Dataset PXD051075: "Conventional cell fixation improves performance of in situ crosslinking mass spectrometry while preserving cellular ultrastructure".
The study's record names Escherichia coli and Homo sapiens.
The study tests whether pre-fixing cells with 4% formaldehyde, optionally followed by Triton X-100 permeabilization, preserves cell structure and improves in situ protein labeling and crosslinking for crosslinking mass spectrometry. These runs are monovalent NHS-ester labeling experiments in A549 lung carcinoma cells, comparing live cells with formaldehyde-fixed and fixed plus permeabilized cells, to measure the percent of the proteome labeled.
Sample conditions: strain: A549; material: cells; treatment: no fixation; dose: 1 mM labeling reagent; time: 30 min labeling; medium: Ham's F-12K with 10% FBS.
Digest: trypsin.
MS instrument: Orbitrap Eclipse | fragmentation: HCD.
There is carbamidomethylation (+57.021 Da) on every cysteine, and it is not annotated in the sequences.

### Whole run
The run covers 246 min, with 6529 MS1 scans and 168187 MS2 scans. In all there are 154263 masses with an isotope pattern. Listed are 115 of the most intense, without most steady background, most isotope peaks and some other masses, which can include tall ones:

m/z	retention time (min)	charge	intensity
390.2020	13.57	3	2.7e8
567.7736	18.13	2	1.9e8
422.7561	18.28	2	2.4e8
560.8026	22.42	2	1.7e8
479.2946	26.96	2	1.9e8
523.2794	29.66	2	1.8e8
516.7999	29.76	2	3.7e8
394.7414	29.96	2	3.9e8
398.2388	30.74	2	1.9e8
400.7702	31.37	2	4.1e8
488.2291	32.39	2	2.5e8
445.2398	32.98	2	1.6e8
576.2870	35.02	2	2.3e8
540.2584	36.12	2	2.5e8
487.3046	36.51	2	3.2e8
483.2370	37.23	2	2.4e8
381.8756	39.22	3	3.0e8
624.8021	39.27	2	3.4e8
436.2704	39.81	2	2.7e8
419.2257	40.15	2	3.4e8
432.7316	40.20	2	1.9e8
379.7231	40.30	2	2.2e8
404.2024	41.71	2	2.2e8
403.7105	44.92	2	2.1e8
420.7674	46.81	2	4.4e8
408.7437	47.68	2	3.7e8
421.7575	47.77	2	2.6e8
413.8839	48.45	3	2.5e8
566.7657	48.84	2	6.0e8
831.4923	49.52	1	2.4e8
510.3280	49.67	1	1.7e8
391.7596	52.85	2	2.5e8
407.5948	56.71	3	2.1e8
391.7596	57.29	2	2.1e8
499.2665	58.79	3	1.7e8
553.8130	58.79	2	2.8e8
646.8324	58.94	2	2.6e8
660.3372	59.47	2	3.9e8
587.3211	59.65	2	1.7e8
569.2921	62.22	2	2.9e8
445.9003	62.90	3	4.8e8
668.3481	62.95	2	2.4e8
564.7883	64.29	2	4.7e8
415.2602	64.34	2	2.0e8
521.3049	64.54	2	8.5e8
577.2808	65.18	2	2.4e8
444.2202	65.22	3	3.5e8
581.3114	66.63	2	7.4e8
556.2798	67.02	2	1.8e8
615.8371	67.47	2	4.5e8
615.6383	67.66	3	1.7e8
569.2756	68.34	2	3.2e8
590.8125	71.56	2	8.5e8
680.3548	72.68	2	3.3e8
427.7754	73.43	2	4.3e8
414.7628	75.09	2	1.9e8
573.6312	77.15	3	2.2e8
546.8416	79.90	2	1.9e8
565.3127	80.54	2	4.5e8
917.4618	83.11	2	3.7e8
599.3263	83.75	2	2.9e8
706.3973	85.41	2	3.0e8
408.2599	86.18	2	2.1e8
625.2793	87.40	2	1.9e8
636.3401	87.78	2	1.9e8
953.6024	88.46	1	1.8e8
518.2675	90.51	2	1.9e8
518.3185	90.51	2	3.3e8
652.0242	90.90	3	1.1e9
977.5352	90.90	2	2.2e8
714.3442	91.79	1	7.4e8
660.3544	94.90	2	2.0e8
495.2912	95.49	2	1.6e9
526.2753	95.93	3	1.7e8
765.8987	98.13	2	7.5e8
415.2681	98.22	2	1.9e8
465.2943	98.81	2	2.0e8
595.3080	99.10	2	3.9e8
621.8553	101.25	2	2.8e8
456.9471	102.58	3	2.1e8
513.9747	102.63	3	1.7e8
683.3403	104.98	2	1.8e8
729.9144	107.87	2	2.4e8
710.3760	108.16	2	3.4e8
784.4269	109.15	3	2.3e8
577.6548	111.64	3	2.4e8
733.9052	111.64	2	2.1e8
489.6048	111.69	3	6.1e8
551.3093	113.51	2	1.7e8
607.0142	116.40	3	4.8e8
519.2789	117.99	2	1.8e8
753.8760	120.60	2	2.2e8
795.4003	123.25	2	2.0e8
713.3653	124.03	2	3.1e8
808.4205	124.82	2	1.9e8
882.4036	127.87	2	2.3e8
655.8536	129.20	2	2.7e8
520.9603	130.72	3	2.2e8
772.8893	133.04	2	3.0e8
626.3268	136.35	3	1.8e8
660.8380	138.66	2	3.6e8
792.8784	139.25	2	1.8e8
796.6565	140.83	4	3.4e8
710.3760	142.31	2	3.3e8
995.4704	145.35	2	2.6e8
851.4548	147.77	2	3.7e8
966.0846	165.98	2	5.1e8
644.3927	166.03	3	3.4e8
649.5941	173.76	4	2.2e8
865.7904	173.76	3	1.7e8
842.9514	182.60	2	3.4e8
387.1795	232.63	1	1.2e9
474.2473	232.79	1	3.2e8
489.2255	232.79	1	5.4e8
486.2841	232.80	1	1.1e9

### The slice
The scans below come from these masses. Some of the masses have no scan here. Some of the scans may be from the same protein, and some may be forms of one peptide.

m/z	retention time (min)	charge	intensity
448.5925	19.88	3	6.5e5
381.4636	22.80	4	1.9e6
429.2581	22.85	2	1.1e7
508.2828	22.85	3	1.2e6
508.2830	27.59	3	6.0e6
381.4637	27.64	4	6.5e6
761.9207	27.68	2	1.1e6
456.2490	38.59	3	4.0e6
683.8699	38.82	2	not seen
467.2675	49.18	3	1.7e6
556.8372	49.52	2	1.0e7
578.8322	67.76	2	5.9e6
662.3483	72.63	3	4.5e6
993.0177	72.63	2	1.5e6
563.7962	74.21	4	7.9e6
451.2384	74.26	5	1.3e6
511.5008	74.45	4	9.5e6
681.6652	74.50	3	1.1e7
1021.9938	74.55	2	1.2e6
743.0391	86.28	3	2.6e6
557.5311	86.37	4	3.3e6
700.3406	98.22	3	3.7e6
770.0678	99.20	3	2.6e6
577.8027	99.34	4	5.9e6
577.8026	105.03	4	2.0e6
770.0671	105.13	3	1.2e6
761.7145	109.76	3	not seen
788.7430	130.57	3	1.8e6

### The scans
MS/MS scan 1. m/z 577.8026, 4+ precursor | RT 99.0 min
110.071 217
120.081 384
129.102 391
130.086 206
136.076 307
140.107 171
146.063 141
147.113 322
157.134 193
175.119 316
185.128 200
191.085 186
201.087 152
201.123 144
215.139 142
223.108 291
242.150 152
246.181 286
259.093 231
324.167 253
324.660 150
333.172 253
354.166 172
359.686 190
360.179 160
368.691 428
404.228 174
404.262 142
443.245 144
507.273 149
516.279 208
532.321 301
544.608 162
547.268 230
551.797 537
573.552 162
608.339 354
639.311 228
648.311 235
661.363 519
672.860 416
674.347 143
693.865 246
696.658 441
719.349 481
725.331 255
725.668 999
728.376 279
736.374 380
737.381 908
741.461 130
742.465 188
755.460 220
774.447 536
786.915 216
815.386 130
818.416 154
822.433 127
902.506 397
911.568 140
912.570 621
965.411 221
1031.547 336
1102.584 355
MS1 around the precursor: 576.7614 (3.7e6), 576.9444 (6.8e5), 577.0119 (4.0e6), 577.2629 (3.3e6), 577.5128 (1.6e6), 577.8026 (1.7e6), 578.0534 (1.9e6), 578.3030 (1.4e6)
Best hit: QK(prop)HSQAVEELAEQLEQTKR (prob. 85%)
Peak annotations:
imm(H): 110.071
int LA-CO: 157.134
y1: 175.119
int LA: 185.128
int AE: 201.087
int QL: 242.150
int EE: 259.093
b5-H2O^2: 324.167
b5-NH3^2: 324.660
b5^2: 333.172
b6-H2O^2: 359.686
b6-NH3^2: 360.179
b6^2: 368.691
y3: 404.262
y7-NH3^2: 443.245
y8-H2O^2: 507.273
y8^2: 516.279
y4: 532.321
b9^2: 547.268
y9^2: 551.797
precursor-NH3^4: 573.552
y10^2: 608.339
b5-NH3: 648.311
y5: 661.363
y11^2: 672.860
b6-NH3: 719.349
y12-H2O^2: 728.376
b6: 736.374
y12^2: 737.381
y6: 774.447
y13^2: 786.915
b7-NH3: 818.416
y14^2: 822.433
y7: 902.506
y8: 1031.547
y9: 1102.584

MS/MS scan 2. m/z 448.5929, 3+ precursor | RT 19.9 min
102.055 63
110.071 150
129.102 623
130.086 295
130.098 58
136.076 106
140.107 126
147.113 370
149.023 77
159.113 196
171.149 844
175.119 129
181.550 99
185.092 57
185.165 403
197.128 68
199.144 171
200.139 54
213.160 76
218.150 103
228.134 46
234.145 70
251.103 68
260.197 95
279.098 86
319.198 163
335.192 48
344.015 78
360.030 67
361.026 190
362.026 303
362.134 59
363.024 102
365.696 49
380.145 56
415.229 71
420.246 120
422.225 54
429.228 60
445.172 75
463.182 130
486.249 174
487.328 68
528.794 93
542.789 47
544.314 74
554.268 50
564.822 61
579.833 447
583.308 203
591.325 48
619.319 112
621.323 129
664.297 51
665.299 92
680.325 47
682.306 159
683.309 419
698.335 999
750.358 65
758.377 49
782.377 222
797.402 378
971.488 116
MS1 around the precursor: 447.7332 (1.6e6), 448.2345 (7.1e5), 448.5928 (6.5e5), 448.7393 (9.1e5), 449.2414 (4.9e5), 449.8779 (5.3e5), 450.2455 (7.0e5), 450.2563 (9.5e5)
Best hit: SKREQEVNILK (prob. 90%)
Peak annotations:
imm(E): 102.055
y1-H2O: 129.102
y1-NH3: 130.086
y1: 147.113
y2: 260.197
b7^2: 429.228
b8^2: 486.249
y4: 487.328
b9^2: 542.789
y9^2: 564.822
b6: 758.377
b8: 971.488
Probable second peptide in the scan: VVDYTTAK, 2+, precursor 448.74. Ions: b2 199.144, y2 218.150, y3 319.198, y4 420.246, y5 583.308, y6 698.335, y7 797.402

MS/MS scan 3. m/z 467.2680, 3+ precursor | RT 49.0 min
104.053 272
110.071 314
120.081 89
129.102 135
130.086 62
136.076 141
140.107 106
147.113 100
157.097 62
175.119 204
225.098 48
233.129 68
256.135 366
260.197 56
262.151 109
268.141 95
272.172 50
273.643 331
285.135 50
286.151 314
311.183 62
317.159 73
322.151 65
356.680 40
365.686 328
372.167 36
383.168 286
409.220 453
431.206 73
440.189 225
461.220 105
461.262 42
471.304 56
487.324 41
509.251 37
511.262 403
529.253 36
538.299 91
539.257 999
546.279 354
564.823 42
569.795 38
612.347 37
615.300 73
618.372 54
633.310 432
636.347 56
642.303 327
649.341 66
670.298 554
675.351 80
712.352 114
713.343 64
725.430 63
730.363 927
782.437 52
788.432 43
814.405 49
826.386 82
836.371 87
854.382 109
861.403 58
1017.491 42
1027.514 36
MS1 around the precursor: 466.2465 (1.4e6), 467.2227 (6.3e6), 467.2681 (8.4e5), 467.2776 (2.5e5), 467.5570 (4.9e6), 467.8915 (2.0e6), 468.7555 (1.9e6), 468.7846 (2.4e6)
Best hit: SK(prop)REQEVNILK (prob. 40%)
Peak annotations:
y1-H2O: 129.102
y1-NH3: 130.086
y1: 147.113
y2: 260.197
precursor-H2O^3: 461.262
y4: 487.324
y9^2: 564.823
b6: 814.405
b8: 1027.514

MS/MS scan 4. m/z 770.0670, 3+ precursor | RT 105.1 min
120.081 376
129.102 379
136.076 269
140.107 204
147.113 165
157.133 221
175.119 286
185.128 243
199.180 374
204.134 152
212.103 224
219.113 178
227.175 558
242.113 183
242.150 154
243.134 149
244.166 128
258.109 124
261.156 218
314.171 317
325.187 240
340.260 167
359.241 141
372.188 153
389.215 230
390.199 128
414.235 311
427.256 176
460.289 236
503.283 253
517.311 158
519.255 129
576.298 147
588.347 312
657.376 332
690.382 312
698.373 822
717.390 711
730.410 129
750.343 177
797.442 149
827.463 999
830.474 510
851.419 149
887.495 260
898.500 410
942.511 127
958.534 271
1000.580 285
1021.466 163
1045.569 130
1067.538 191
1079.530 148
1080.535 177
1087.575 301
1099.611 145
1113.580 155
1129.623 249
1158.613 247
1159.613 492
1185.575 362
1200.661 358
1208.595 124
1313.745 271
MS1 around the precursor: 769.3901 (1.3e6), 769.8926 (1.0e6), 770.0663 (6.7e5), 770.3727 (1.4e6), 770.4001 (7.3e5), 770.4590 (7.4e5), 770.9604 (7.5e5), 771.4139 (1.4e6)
Best hit: QKHSQAVEELAEQLEQTK(prop)R (prob. 90%)
Peak annotations:
b2-H2O^2: 120.081
y1: 175.119
int ELA: 314.171
y2: 359.241
int QTK(prop): 414.235
y3: 460.289
b9^2: 519.255
y4: 588.347
y5: 717.390
y6: 830.474
y7: 958.534
b18^2: 1067.538
y8: 1087.575
y9: 1158.613

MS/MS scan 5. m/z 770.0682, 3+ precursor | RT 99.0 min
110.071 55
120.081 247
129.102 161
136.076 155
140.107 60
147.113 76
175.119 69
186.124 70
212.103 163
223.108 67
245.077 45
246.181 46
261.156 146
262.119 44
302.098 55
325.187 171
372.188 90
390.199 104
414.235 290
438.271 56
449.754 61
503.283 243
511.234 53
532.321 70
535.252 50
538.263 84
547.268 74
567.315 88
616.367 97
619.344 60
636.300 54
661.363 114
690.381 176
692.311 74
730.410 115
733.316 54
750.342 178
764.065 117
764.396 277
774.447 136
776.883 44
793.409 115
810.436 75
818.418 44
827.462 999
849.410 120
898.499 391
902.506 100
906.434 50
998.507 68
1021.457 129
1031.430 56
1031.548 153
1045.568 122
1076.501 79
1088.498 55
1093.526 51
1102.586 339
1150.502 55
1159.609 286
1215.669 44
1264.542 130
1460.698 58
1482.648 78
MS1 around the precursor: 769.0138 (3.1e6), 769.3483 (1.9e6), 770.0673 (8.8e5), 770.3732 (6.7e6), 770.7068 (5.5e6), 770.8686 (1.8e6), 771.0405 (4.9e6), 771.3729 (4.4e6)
The same neutral mass as scan 1, in a different charge state and at about the same time. Shared peaks include scan 1's b9^2, y1, y4, y5, y6, y7, y8 and y9.
Best hit: QK(prop)HSQAVEELAEQLEQTKR (prob. 80%)
Peak annotations:
imm(H): 110.071
y1: 175.119
y4: 532.321
b9-H2O^2: 538.263
b9^2: 547.268
y5: 661.363
precursor-H2O^3: 764.065
precursor-NH3^3: 764.396
y6: 774.447
b7-NH3: 818.418
y7: 902.506
y17^2: 998.507
y8: 1031.548
b9-NH3: 1076.501
b9: 1093.526
y9: 1102.586
y10: 1215.669

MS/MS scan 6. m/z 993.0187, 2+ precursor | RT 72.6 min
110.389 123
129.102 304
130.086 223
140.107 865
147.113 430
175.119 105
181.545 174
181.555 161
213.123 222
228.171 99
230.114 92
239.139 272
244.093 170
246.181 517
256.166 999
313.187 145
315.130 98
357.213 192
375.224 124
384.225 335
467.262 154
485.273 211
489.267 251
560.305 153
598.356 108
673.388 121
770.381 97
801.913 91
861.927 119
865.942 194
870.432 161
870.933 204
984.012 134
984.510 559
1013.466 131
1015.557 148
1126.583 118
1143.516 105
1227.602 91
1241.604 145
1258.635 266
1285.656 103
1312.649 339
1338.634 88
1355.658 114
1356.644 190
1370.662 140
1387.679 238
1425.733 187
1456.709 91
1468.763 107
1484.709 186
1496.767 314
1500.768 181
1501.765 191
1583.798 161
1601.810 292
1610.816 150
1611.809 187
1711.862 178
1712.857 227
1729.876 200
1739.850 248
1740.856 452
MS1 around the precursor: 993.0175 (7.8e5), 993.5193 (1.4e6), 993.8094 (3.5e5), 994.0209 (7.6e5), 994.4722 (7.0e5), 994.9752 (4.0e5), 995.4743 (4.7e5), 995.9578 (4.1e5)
Best hit: AK(prop)QTLENERGELANEVK (prob. 90%)
Peak annotations:
y1-H2O: 129.102
y1-NH3: 130.086
y1: 147.113
a2: 228.171
int QT: 230.114
b2-NH3: 239.139
int EN: 244.093
y2: 246.181
b2: 256.166
int K(prop)Q: 313.187
int ANE: 315.130
y3-H2O: 357.213
y3: 375.224
b3: 384.225
b4-H2O: 467.262
b4: 485.273
y4: 489.267
y5: 560.305
b5: 598.356
y6: 673.388
b15-NH3^2: 861.927
b15^2: 870.432
b15^2 iso1: 870.933
precursor-H2O^2: 984.012
precursor-NH3^2: 984.510
y9: 1015.557
b9: 1126.583
y11-NH3: 1241.604
y11: 1258.635
b11: 1312.649
y12-NH3: 1370.662
y12: 1387.679
b12: 1425.733
b13: 1496.767
y13: 1500.768
y13 iso1: 1501.765
y14-H2O: 1583.798
y14: 1601.810
b14: 1610.816
b14 iso1: 1611.809
y15-H2O: 1711.862
y15-NH3: 1712.857
y15: 1729.876
b15: 1739.850
b15 iso1: 1740.856

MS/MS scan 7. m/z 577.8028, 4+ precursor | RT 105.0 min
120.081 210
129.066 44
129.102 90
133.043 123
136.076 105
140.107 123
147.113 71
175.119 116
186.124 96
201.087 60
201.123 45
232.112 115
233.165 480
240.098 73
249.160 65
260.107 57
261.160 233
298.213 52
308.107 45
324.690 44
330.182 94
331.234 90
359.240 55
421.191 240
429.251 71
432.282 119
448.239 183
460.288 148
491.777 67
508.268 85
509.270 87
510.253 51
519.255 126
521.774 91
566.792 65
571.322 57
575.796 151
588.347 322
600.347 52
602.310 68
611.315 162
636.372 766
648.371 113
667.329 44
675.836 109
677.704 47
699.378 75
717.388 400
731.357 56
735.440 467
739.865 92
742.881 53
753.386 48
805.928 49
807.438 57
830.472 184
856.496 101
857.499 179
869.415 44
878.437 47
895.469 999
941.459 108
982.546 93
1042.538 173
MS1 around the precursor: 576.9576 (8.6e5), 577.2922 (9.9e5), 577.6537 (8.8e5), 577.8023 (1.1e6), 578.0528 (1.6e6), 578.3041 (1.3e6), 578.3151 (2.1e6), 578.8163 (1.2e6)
Same neutral mass as scan 4, at another charge and at about the same time. The peaks in common include that scan's b9^2, y1, y2, y3, y4, y5 and y6.
Best hit: QKHSQAVEELAEQLEQTK(prop)R (prob. 90%)
Peak annotations:
b2-H2O^2: 120.081
y1: 175.119
y2: 359.240
y3: 460.288
b9-H2O^2: 510.253
b9^2: 519.255
b10-H2O^2: 566.792
y4-NH3: 571.322
b10^2: 575.796
y4: 588.347
b11-H2O^2: 602.310
b11^2: 611.315
b12-NH3^2: 667.329
b12^2: 675.836
y5-H2O: 699.378
y5: 717.388
b13-NH3^2: 731.357
b13^2: 739.865
y13-H2O^2: 805.928
y6: 830.472

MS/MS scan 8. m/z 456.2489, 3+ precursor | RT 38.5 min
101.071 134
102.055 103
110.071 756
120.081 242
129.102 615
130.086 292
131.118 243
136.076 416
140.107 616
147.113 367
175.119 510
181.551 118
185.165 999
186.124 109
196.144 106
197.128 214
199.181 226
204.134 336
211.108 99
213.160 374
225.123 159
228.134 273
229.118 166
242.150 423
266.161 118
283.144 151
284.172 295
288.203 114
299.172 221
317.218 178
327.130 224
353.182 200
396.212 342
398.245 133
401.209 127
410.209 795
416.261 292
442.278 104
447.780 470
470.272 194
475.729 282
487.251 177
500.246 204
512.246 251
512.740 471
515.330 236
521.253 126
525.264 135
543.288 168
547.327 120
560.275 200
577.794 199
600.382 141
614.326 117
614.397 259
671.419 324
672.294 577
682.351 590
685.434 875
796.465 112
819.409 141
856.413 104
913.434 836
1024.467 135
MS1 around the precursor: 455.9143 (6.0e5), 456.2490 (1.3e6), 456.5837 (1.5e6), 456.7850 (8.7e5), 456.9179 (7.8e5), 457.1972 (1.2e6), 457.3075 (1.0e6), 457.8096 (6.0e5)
Best hit: VLLQGK(prop)GDSEHK (prob. 90%)
Peak annotations:
imm(Q): 101.071
imm(E): 102.055
imm(H): 110.071
y1-H2O: 129.102
y1-NH3: 130.086
y1: 147.113
a2: 185.165
b2: 213.160
y2-H2O: 266.161
y2: 284.172
int LQG: 299.172
y4: 500.246
y9-H2O^2: 512.246
y9-NH3^2: 512.740
y9^2: 521.253
y10^2: 577.794
y6: 672.294
y7: 856.413
y8: 913.434
y9-NH3: 1024.467

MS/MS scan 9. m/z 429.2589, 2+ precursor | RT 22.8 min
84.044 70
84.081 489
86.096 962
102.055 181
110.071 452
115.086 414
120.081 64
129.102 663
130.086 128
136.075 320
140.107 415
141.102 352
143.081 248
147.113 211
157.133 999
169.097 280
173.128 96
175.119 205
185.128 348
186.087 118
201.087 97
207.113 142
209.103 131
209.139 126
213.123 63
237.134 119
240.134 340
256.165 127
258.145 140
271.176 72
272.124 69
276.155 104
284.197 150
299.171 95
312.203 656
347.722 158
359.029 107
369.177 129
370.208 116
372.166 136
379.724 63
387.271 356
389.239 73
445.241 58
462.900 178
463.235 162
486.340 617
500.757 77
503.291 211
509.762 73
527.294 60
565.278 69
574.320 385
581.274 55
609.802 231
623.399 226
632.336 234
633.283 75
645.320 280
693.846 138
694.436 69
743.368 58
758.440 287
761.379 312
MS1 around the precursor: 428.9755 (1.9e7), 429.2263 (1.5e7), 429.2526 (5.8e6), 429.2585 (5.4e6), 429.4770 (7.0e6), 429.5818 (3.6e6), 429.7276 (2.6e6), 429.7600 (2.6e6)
Best hit: VK(prop)ANLEK (prob. 75%)
Peak annotations:
imm(E-H2O): 84.044
imm(K-NH3): 84.081
imm(L/I): 86.096
imm(E): 102.055
y1-H2O: 129.102
y1-NH3: 130.086
y1: 147.113
y2-H2O: 258.145
y2: 276.155
b2: 284.197
y6^2: 379.724
y3: 389.239
y5: 574.320
y6: 758.440

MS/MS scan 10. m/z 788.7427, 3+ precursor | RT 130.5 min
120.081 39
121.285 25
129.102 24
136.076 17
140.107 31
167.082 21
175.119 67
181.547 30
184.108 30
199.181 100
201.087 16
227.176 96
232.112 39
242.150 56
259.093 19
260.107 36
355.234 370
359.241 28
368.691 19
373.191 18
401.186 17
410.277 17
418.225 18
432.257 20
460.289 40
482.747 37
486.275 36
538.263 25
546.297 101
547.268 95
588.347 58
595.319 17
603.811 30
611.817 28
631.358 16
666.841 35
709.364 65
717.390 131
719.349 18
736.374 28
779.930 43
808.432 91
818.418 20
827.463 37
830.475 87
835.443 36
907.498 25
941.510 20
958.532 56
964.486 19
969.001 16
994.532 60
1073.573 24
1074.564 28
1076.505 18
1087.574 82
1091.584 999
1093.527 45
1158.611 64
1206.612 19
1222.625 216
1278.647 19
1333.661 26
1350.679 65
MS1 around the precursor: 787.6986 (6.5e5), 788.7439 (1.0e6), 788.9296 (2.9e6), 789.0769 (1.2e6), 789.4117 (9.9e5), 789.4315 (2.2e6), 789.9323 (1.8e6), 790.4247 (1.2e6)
Against scan 7, the neutral mass is about 56.02 Da heavier. Recurring here: that scan's y1, y2, y3, y4, y5 and y6. Moved by the same mass, divided by the ion's charge: that scan's b9^2 to 547.268, b10^2 to 603.811.
Best hit: QK(prop)HSQAVEELAEQLEQTK(prop)R (prob. 80%)
Peak annotations:
y1: 175.119
y2: 359.241
b6^2: 368.691
b7^2: 418.225
y3: 460.289
b8^2: 482.747
b9-H2O^2: 538.263
b9^2: 547.268
y4: 588.347
b10^2: 603.811
y5: 717.390
b6-NH3: 719.349
b6: 736.374
b7-NH3: 818.418
y6: 830.475
b7: 835.443
y7-NH3: 941.510
y7: 958.532
b8: 964.486
b9-NH3: 1076.505
y8: 1087.574
b9: 1093.527
y9: 1158.611
b10: 1206.612

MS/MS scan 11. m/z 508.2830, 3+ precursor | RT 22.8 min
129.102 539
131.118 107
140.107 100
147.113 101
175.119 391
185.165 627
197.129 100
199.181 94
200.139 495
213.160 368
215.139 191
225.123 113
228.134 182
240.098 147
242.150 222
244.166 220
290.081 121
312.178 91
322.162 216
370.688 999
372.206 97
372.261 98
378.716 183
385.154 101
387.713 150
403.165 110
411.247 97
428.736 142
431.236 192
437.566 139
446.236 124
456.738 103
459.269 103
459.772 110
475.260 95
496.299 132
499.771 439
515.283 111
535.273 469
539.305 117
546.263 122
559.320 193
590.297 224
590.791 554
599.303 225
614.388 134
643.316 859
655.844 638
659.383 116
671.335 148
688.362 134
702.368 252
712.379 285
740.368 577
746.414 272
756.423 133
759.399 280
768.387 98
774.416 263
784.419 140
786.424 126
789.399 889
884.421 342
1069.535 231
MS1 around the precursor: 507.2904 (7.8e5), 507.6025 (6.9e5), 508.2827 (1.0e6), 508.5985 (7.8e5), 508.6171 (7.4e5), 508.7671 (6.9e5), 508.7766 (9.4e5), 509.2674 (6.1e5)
Against scan 8, this peptide measures about 156.10 Da heavier. Shared peaks include scan 8's b2. Shifted by that mass, divided by the ion's charge: scan 8's y8 to 1069.535 (y9 here), y9^2 to 599.303 (y10^2 here), y10^2 to 655.844 (y11^2 here).
Best hit: VLLQGKGDSEHK(prop)R (prob. 80%)
Peak annotations:
y1: 175.119
a2: 185.165
b2: 213.160
y11^3: 437.566
y12^3: 475.260
y3: 496.299
y9^2: 535.273
y10-H2O^2: 590.297
y10-NH3^2: 590.791
y10^2: 599.303
y11^2: 655.844
y5: 712.379
y7: 884.421
y9: 1069.535

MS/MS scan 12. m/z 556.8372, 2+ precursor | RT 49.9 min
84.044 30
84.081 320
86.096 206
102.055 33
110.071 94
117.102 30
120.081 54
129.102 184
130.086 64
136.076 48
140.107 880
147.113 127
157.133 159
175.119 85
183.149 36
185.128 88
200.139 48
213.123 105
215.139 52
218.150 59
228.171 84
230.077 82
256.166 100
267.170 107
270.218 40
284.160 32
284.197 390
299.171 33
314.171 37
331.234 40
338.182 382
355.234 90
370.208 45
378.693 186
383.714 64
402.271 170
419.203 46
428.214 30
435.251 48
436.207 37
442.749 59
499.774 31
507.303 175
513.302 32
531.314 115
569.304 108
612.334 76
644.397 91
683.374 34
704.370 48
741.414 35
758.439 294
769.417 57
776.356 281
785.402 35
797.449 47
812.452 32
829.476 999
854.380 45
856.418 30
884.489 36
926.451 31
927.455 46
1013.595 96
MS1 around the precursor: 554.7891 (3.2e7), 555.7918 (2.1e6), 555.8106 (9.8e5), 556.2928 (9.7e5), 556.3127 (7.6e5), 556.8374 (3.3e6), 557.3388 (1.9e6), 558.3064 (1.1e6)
Best hit: VK(prop)ANLEK(prop)AK (prob. 90%)
Peak annotations:
imm(E-H2O): 84.044
imm(K-NH3): 84.081
imm(L/I): 86.096
imm(E): 102.055
y1-H2O: 129.102
y1-NH3: 130.086
y1: 147.113
y2-H2O: 200.139
y2: 218.150
int K(prop)A-CO: 228.171
int K(prop)A: 256.166
b2-NH3: 267.170
b2: 284.197
int ANL: 299.171
int EK(prop): 314.171
b3: 355.234
int K(prop)AN: 370.208
y3: 402.271
int ANLE: 428.214
y8^2: 507.303
y4-H2O: 513.302
y4: 531.314
y5: 644.397
y6-NH3: 741.414
y6: 758.439
y7-NH3: 812.452
y7: 829.476
y8: 1013.595

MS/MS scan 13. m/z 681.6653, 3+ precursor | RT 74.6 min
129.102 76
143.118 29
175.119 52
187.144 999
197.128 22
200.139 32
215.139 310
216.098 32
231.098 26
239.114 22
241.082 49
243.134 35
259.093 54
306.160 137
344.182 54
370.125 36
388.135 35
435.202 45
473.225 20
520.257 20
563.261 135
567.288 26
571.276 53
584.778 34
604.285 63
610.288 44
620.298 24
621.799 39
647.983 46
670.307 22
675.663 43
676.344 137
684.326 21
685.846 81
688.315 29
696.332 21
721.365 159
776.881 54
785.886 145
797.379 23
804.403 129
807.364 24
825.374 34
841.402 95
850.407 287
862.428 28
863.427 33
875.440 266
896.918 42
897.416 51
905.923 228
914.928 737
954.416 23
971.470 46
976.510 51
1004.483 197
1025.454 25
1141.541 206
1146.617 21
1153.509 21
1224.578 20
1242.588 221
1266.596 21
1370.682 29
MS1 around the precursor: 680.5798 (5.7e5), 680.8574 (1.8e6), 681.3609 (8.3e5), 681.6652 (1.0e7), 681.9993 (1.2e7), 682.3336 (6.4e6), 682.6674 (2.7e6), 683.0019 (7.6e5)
Best hit: TLEEEAKTHEAQIQEMR (prob. 99%)
Peak annotations:
y1: 175.119
a2: 187.144
b2-H2O: 197.128
int AK: 200.139
b2: 215.139
int EE-CO: 231.098
int TH: 239.114
int EE-H2O: 241.082
int LE: 243.134
int EE: 259.093
y2: 306.160
b3: 344.182
int EEE-H2O: 370.125
int EEE: 388.135
y3: 435.202
b4: 473.225
b9^2: 520.257
y4: 563.261
y9^2: 571.276
b10^2: 584.778
y15^3: 610.288
b11^2: 620.298
y10^2: 621.799
y16^3: 647.983
precursor-H2O^3: 675.663
y5: 676.344
b12^2: 684.326
y11^2: 685.846
y12^2: 721.365
y13-H2O^2: 776.881
y13^2: 785.886
y6: 804.403
y14-H2O^2: 841.402
y14^2: 850.407
y7: 875.440
y15-H2O^2: 905.923
y15^2: 914.928
y16^2: 971.470
y8: 1004.483
y9: 1141.541
y10-H2O: 1224.578
y10: 1242.588
y11: 1370.682

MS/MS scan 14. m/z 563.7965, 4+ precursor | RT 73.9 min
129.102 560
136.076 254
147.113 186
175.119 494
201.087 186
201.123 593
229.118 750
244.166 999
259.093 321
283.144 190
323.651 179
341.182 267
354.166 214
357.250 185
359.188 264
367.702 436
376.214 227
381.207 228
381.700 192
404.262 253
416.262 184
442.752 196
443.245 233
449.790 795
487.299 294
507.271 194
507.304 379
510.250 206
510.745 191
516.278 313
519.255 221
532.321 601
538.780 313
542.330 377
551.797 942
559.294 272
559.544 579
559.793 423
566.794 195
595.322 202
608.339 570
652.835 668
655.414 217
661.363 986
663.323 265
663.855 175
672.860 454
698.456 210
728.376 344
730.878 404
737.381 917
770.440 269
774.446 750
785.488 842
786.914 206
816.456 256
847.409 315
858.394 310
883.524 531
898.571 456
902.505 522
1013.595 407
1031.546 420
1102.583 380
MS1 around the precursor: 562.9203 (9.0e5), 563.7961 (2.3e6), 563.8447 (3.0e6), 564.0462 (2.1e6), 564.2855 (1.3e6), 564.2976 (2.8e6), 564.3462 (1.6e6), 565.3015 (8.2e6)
Relative to scan 4, this peptide measures about 56.02 Da lighter. Shared peaks include that scan's b9^2 and y1. Shifted by that mass: scan 4's y3 to 404.262, y4 to 532.321, y5 to 661.363, y6 to 774.446, y7 to 902.505.
Best hit: QKHSQAVEELAEQLEQTKR (prob. 99%)
Peak annotations:
y1: 175.119
int AE: 201.087
int VE-CO: 201.123
int VE: 229.118
int EE: 259.093
b3-H2O: 376.214
b7-H2O^2: 381.207
b7-NH3^2: 381.700
y3: 404.262
y7-H2O^2: 442.752
y7-NH3^2: 443.245
y8-H2O^2: 507.271
b9-H2O^2: 510.250
b9-NH3^2: 510.745
y8^2: 516.278
b9^2: 519.255
y4: 532.321
y9^2: 551.797
precursor-H2O^4: 559.294
precursor-NH3^4: 559.544
precursor-NH3^4 iso1: 559.793
b10-H2O^2: 566.794
y10^2: 608.339
y5: 661.363
b6-NH3: 663.323
y11-H2O^2: 663.855
y11^2: 672.860
y12-H2O^2: 728.376
y12^2: 737.381
y6: 774.446
y13^2: 786.914
y7: 902.505
y8: 1031.546
y9: 1102.583

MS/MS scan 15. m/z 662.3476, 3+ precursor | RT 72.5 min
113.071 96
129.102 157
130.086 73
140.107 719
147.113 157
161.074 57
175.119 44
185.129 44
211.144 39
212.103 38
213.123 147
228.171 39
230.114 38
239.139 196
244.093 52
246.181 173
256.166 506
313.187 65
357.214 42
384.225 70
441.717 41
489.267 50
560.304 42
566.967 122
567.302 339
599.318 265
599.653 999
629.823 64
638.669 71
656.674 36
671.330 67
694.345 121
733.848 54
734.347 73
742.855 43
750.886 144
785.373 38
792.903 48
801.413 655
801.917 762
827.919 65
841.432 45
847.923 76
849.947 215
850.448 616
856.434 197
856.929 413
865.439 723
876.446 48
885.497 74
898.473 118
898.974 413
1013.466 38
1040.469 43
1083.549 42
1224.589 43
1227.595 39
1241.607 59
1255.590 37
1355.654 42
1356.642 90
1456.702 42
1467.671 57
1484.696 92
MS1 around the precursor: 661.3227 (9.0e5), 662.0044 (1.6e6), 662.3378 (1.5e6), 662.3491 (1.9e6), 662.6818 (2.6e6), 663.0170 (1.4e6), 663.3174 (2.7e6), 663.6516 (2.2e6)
The same neutral mass as scan 6, at another charge and at about the same time. The peaks in common include that scan's b2, b3, y1, y2, y4 and y5.
Best hit: AK(prop)QTLENERGELANEVK (prob. 90%)
Peak annotations:
y1-H2O: 129.102
y1-NH3: 130.086
y1: 147.113
a2: 228.171
b2-NH3: 239.139
y2: 246.181
b2: 256.166
y3-H2O: 357.214
b3: 384.225
y4: 489.267
y5: 560.304
y11^2: 629.823
y16^3: 638.669
precursor-NH3^3: 656.674
y12^2: 694.345
y13^2: 750.886
y14-NH3^2: 792.903
y14^2: 801.413
y14^2 iso1: 801.917
y15-H2O^2: 856.434
y15-NH3^2: 856.929
y15^2: 865.439
y11-NH3: 1241.607

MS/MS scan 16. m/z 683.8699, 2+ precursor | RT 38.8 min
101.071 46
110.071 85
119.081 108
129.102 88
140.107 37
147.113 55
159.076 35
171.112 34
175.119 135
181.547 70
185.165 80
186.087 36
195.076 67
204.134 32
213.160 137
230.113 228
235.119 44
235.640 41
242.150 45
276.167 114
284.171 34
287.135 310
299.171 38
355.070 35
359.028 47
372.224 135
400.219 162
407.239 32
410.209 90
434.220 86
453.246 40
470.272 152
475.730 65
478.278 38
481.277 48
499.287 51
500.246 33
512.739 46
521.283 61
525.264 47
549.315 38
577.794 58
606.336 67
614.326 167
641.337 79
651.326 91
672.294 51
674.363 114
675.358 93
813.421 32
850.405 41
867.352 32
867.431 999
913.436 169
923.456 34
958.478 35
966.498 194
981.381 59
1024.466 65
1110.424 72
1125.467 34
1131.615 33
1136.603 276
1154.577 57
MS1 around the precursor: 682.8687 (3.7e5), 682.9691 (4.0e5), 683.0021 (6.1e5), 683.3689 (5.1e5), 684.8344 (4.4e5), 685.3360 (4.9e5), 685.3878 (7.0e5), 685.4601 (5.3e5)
The same neutral mass as scan 8, at another charge and at about the same time. The peaks in common include scan 8's b2, y1, y2, y4, y6, y8 and y10^2.
Best hit: VLLQGK(prop)GDSEHK (prob. 75%)
Peak annotations:
imm(Q): 101.071
imm(H): 110.071
y1-H2O: 129.102
y1: 147.113
a2: 185.165
b2: 213.160
y2: 284.171
y4: 500.246
y9-NH3^2: 512.739
y10^2: 577.794
y6: 672.294
precursor-NH3^2: 675.358
y8: 913.436
y9-NH3: 1024.466
y10: 1154.577

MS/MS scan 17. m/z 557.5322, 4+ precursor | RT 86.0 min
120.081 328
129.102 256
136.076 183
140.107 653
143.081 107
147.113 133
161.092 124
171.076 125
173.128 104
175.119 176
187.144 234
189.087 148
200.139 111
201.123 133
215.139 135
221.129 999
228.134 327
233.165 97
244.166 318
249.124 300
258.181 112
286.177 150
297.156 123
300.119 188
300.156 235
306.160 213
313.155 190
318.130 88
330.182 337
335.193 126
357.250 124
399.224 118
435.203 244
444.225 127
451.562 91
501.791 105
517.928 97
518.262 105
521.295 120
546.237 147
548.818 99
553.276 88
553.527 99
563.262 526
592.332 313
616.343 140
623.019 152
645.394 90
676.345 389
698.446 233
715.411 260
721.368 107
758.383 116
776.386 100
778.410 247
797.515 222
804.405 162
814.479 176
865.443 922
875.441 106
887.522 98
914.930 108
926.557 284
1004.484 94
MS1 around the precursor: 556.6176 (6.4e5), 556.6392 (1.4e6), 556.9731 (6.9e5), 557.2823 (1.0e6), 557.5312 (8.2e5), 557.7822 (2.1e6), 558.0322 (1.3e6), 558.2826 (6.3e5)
Compared with scan 13, this peptide measures about 184.13 Da heavier. Recurring here: that scan's y3, y4, y5, y6, y7, y8, y12^2 and y15^2. Shifted by that mass, divided by the ion's charge: scan 13's b12^2 to 776.386 (b13^2 here).
Best hit: K(prop)TLEEEAKTHEAQIQEMR (prob. 80%) / (prop)-KTLEEEAKTHEAQIQEMR (prob. 5%)
Peak annotations, assuming the first:
y1: 175.119
a2: 258.181
b2: 286.177
y2: 306.160
y3: 435.203
b11^3: 451.562
b13^3: 517.928
b13^3 iso1: 518.262
y4-NH3: 546.237
precursor-NH3^4: 553.276
precursor-NH3^4 iso1: 553.527
y4: 563.262
y5: 676.345
y12^2: 721.368
b13^2: 776.386
y6: 804.405
y7: 875.441
y15^2: 914.930
y8: 1004.484

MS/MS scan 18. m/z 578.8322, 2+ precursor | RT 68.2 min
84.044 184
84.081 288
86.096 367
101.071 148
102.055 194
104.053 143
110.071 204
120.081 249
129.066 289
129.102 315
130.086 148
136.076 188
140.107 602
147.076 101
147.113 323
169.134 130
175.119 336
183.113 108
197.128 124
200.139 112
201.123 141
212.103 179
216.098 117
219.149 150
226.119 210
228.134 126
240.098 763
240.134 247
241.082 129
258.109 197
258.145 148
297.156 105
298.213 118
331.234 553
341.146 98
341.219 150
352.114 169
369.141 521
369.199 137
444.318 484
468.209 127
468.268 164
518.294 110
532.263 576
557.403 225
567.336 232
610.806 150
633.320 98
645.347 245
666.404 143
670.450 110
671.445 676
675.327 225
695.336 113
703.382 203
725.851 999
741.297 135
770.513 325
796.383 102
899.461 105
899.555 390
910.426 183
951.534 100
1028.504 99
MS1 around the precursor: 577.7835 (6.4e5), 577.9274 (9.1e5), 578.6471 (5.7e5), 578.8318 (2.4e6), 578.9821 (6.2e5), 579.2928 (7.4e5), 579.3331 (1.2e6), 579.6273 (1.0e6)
Best hit: EQEVNILK(prop)K (prob. 90%)
Peak annotations:
imm(E-H2O): 84.044
imm(K-NH3): 84.081
imm(L/I): 86.096
imm(Q): 101.071
a1: 102.055
y1-H2O: 129.102
y1-NH3: 130.086
y1: 147.113
b2-H2O: 240.098
b2-NH3: 241.082
b2: 258.109
y2: 331.234
int NIL: 341.219
b3-H2O: 369.141
y3: 444.318
b4-H2O: 468.209
y4: 557.403
y5: 671.445
b6-H2O: 695.336
y6: 770.513
y7: 899.555

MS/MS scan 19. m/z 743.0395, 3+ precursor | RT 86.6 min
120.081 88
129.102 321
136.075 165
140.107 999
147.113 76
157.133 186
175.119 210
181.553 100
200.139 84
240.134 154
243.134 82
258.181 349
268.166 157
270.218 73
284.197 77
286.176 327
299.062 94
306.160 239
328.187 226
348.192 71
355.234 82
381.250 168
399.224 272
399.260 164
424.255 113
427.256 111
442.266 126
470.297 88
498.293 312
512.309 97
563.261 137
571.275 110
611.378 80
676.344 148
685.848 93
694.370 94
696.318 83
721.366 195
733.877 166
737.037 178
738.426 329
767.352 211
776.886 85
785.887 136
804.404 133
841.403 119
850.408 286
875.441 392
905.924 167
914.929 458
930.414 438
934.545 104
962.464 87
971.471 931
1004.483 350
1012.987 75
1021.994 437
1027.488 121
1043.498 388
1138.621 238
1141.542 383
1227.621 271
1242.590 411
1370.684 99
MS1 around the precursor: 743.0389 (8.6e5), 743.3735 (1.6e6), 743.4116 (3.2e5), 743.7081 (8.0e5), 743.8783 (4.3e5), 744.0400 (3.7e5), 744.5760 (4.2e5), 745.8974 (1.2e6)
Against scan 13, the neutral mass is about 184.12 Da heavier. Shared peaks include that scan's y10, y11, y11^2, y12^2, y13^2, y14^2, y15^2 and y16^2. Moved by the same mass: that scan's b2 to 399.260 (b3 here).
Best hit: K(prop)TLEEEAKTHEAQIQEMR (prob. 90%)
Peak annotations:
a1: 157.133
y1: 175.119
int AK: 200.139
int LE: 243.134
a2: 258.181
b2-H2O: 268.166
b2: 286.176
y2: 306.160
b3-H2O: 381.250
b3: 399.260
y4: 563.261
y9^2: 571.275
y5: 676.344
y11^2: 685.848
y12^2: 721.366
precursor-H2O^3: 737.037
y13-H2O^2: 776.886
y13^2: 785.887
y6: 804.404
y14-H2O^2: 841.403
y14^2: 850.408
y7: 875.441
y15-H2O^2: 905.924
y15^2: 914.929
y16-H2O^2: 962.464
y16^2: 971.471
y8: 1004.483
y17-H2O^2: 1012.987
y17^2: 1021.994
y9: 1141.542
y10: 1242.590
y11: 1370.684

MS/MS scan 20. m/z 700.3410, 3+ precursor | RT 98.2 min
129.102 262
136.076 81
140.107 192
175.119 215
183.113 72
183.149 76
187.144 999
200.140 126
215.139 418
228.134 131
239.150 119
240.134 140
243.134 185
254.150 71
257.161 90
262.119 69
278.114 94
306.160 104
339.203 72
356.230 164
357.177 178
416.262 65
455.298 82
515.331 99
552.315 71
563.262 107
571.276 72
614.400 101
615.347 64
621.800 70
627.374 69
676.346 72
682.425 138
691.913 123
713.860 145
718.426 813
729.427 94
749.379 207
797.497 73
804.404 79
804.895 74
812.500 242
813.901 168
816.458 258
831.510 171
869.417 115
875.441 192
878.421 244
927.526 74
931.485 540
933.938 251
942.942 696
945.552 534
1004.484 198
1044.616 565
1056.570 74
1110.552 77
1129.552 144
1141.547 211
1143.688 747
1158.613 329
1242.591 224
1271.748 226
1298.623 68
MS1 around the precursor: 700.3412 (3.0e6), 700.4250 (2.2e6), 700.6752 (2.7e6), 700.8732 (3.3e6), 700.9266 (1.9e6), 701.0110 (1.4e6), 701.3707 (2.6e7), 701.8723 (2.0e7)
Against scan 13, this peptide measures about 56.03 Da heavier. The peaks in common include that scan's y5, y6, y7, y8, y9, y9^2, y10 and y10^2. Shifted by that mass, divided by the ion's charge: scan 13's y11^2 to 713.860, y12^2 to 749.379, y13^2 to 813.901, y14^2 to 878.421, y15^2 to 942.942.
Best hit: TLEEEAK(prop)THEAQIQEMR (prob. 90%)
Peak annotations:
y1: 175.119
a2: 187.144
b2: 215.139
y2: 306.160
y4: 563.262
y9^2: 571.276
y10^2: 621.800
y5: 676.346
y11^2: 713.860
y12^2: 749.379
y6: 804.404
y13-H2O^2: 804.895
y13^2: 813.901
y14-H2O^2: 869.417
y7: 875.441
y14^2: 878.421
y15-H2O^2: 933.938
y15^2: 942.942
y8: 1004.484
y9: 1141.547
y10: 1242.591

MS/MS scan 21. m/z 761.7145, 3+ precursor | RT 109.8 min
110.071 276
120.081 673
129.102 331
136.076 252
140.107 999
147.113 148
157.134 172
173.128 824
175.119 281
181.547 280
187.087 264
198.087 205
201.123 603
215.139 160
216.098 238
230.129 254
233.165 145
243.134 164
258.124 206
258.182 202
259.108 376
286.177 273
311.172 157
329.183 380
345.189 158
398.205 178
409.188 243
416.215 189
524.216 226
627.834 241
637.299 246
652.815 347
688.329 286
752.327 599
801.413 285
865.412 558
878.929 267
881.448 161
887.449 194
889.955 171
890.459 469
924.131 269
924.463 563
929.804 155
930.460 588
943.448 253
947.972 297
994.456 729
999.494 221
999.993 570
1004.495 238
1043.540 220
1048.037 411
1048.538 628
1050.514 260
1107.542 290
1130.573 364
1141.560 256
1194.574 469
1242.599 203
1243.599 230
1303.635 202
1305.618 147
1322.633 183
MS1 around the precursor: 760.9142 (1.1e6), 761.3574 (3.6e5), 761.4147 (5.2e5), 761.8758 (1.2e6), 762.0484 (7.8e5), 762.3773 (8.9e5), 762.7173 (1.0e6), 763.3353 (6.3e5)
Best hit: K(prop)TLEEEAK(prop)THEAQIQEMR (prob. 40%)
Peak annotations:
imm(H): 110.071
a1: 157.134
y1: 175.119
a2: 258.182
b2: 286.177
b5^2: 329.183
y16^2: 999.494
y8: 1004.495
y9: 1141.560
y10: 1242.599
y10 iso1: 1243.599

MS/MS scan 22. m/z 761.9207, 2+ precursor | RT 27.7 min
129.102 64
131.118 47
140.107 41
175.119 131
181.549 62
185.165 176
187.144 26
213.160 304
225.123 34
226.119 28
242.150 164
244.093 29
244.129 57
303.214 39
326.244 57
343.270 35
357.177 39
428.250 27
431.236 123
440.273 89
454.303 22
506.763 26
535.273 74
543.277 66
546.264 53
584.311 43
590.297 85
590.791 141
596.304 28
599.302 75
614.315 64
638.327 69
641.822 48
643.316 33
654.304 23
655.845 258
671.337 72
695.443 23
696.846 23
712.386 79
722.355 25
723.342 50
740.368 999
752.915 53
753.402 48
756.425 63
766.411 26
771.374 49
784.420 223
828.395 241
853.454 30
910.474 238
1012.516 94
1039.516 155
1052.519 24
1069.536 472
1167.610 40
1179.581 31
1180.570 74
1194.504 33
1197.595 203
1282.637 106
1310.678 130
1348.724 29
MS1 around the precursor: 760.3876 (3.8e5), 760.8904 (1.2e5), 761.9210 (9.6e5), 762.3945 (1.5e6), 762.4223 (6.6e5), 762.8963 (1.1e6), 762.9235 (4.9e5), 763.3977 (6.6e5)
Against scan 8, the neutral mass is about 156.10 Da heavier. The peaks in common include that scan's b2. Shifted by that mass: that scan's y1 to 303.214 (y2 here), y2 to 440.273 (y3 here), y6 to 828.395 (y7 here), y7 to 1012.516 (y8 here), y8 to 1069.536 (y9 here).
Best hit: VLLQGK(prop)GDSEHKR (prob. 90%)
Peak annotations:
y1: 175.119
a2: 185.165
b2: 213.160
int LQ: 242.150
y2: 303.214
b3: 326.244
int K(prop)GD: 357.177
y3: 440.273
b4: 454.303
y8^2: 506.763
y9^2: 535.273
y10-H2O^2: 590.297
y10-NH3^2: 590.791
y10^2: 599.302
y11^2: 655.845
b6: 695.443
y12^2: 712.386
precursor-H2O^2: 752.915
precursor-NH3^2: 753.402
y6: 771.374
y7: 828.395
y8: 1012.516
y9-NH3: 1052.519
y9: 1069.536
y10-H2O: 1179.581
y10-NH3: 1180.570
y10: 1197.595
y11: 1310.678
b12: 1348.724

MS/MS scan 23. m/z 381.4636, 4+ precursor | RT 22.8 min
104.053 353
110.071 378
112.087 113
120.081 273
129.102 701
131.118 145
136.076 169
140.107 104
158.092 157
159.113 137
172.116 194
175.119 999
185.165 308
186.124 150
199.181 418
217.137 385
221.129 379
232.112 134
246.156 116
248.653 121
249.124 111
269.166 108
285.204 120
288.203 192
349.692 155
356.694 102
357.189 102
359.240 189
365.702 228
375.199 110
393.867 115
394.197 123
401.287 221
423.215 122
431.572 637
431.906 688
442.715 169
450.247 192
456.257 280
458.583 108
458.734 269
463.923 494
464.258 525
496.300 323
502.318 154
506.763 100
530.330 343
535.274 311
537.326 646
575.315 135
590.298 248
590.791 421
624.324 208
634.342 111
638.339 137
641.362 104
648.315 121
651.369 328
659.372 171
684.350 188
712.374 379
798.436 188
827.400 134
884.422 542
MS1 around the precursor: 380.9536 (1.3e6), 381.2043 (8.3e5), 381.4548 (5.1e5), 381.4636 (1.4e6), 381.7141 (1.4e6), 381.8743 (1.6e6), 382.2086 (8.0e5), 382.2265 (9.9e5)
The same neutral mass as scan 22, in a different charge state, but 5 min earlier. A modification may sit on another residue here, which would move the fragments between the two sites. The peaks in common include that scan's y1, y8^2 and y9^2.
Best hit: VLLQGKGDSEHK(prop)R (prob. 90%)
Peak annotations:
imm(H): 110.071
imm(R-NH3): 112.087
y1-NH3: 158.092
y1: 175.119
a2: 185.165
y3^2: 248.653
y5^2: 356.694
y9^3: 357.189
y2: 359.240
y7^2: 442.715
b12^3: 450.247
y3: 496.300
y8^2: 506.763
y9^2: 535.274
y10-H2O^2: 590.298
y10-NH3^2: 590.791
y5: 712.374
y6: 827.400
y7: 884.422

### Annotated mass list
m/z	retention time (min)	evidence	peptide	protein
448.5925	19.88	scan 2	SKREQEVNILK	MYH9
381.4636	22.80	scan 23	VLLQGKGDSEHK(prop)R	MYH9
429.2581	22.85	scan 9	VK(prop)ANLEK (uncertain)	MYH9, if the peptide is right
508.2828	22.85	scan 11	VLLQGKGDSEHK(prop)R (uncertain)	MYH9, if the peptide is right
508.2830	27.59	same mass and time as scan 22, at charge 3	VLLQGK(prop)GDSEHKR	MYH9
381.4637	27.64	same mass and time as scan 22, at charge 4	VLLQGK(prop)GDSEHKR	MYH9
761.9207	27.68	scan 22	VLLQGK(prop)GDSEHKR	MYH9
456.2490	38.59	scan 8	VLLQGK(prop)GDSEHK	MYH9
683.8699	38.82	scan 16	VLLQGK(prop)GDSEHK (uncertain)	MYH9, if the peptide is right
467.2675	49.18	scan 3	SK(prop)REQEVNILK (only a guess)	MYH9, if the peptide is right
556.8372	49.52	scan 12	VK(prop)ANLEK(prop)AK	MYH9
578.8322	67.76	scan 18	EQEVNILK(prop)K	MYH9
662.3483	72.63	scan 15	AK(prop)QTLENERGELANEVK	MYH9
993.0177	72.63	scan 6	AK(prop)QTLENERGELANEVK	MYH9
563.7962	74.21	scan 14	QKHSQAVEELAEQLEQTKR	MYH9
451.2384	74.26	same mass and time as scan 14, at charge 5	QKHSQAVEELAEQLEQTKR	MYH9
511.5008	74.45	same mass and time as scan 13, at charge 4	TLEEEAKTHEAQIQEMR	MYH9
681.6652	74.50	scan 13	TLEEEAKTHEAQIQEMR	MYH9
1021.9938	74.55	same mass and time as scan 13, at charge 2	TLEEEAKTHEAQIQEMR	MYH9
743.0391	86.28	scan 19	K(prop)TLEEEAKTHEAQIQEMR	MYH9
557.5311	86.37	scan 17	K(prop)TLEEEAKTHEAQIQEMR (site uncertain)	MYH9
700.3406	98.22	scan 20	TLEEEAK(prop)THEAQIQEMR	MYH9
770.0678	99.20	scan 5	QK(prop)HSQAVEELAEQLEQTKR (uncertain)	MYH9, if the peptide is right
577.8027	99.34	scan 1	QK(prop)HSQAVEELAEQLEQTKR	MYH9
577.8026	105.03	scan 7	QKHSQAVEELAEQLEQTK(prop)R	MYH9
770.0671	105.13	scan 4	QKHSQAVEELAEQLEQTK(prop)R	MYH9
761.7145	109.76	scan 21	K(prop)TLEEEAK(prop)THEAQIQEMR (only a guess)	MYH9, if the peptide is right
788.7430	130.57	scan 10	QK(prop)HSQAVEELAEQLEQTK(prop)R (uncertain)	MYH9, if the peptide is right

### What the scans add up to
- Scans 1, 2, 4, 6, 7, 8, 12, 13, 14, 15, 17, 18, 19, 20, 22 and 23: 9 peptides of Myosin-9 (MYH9, P35579). These scans cover residues 1163-1247 of its 1960 residues. Scans 3, 5, 9, 10, 11, 16 and 21 may belong here too.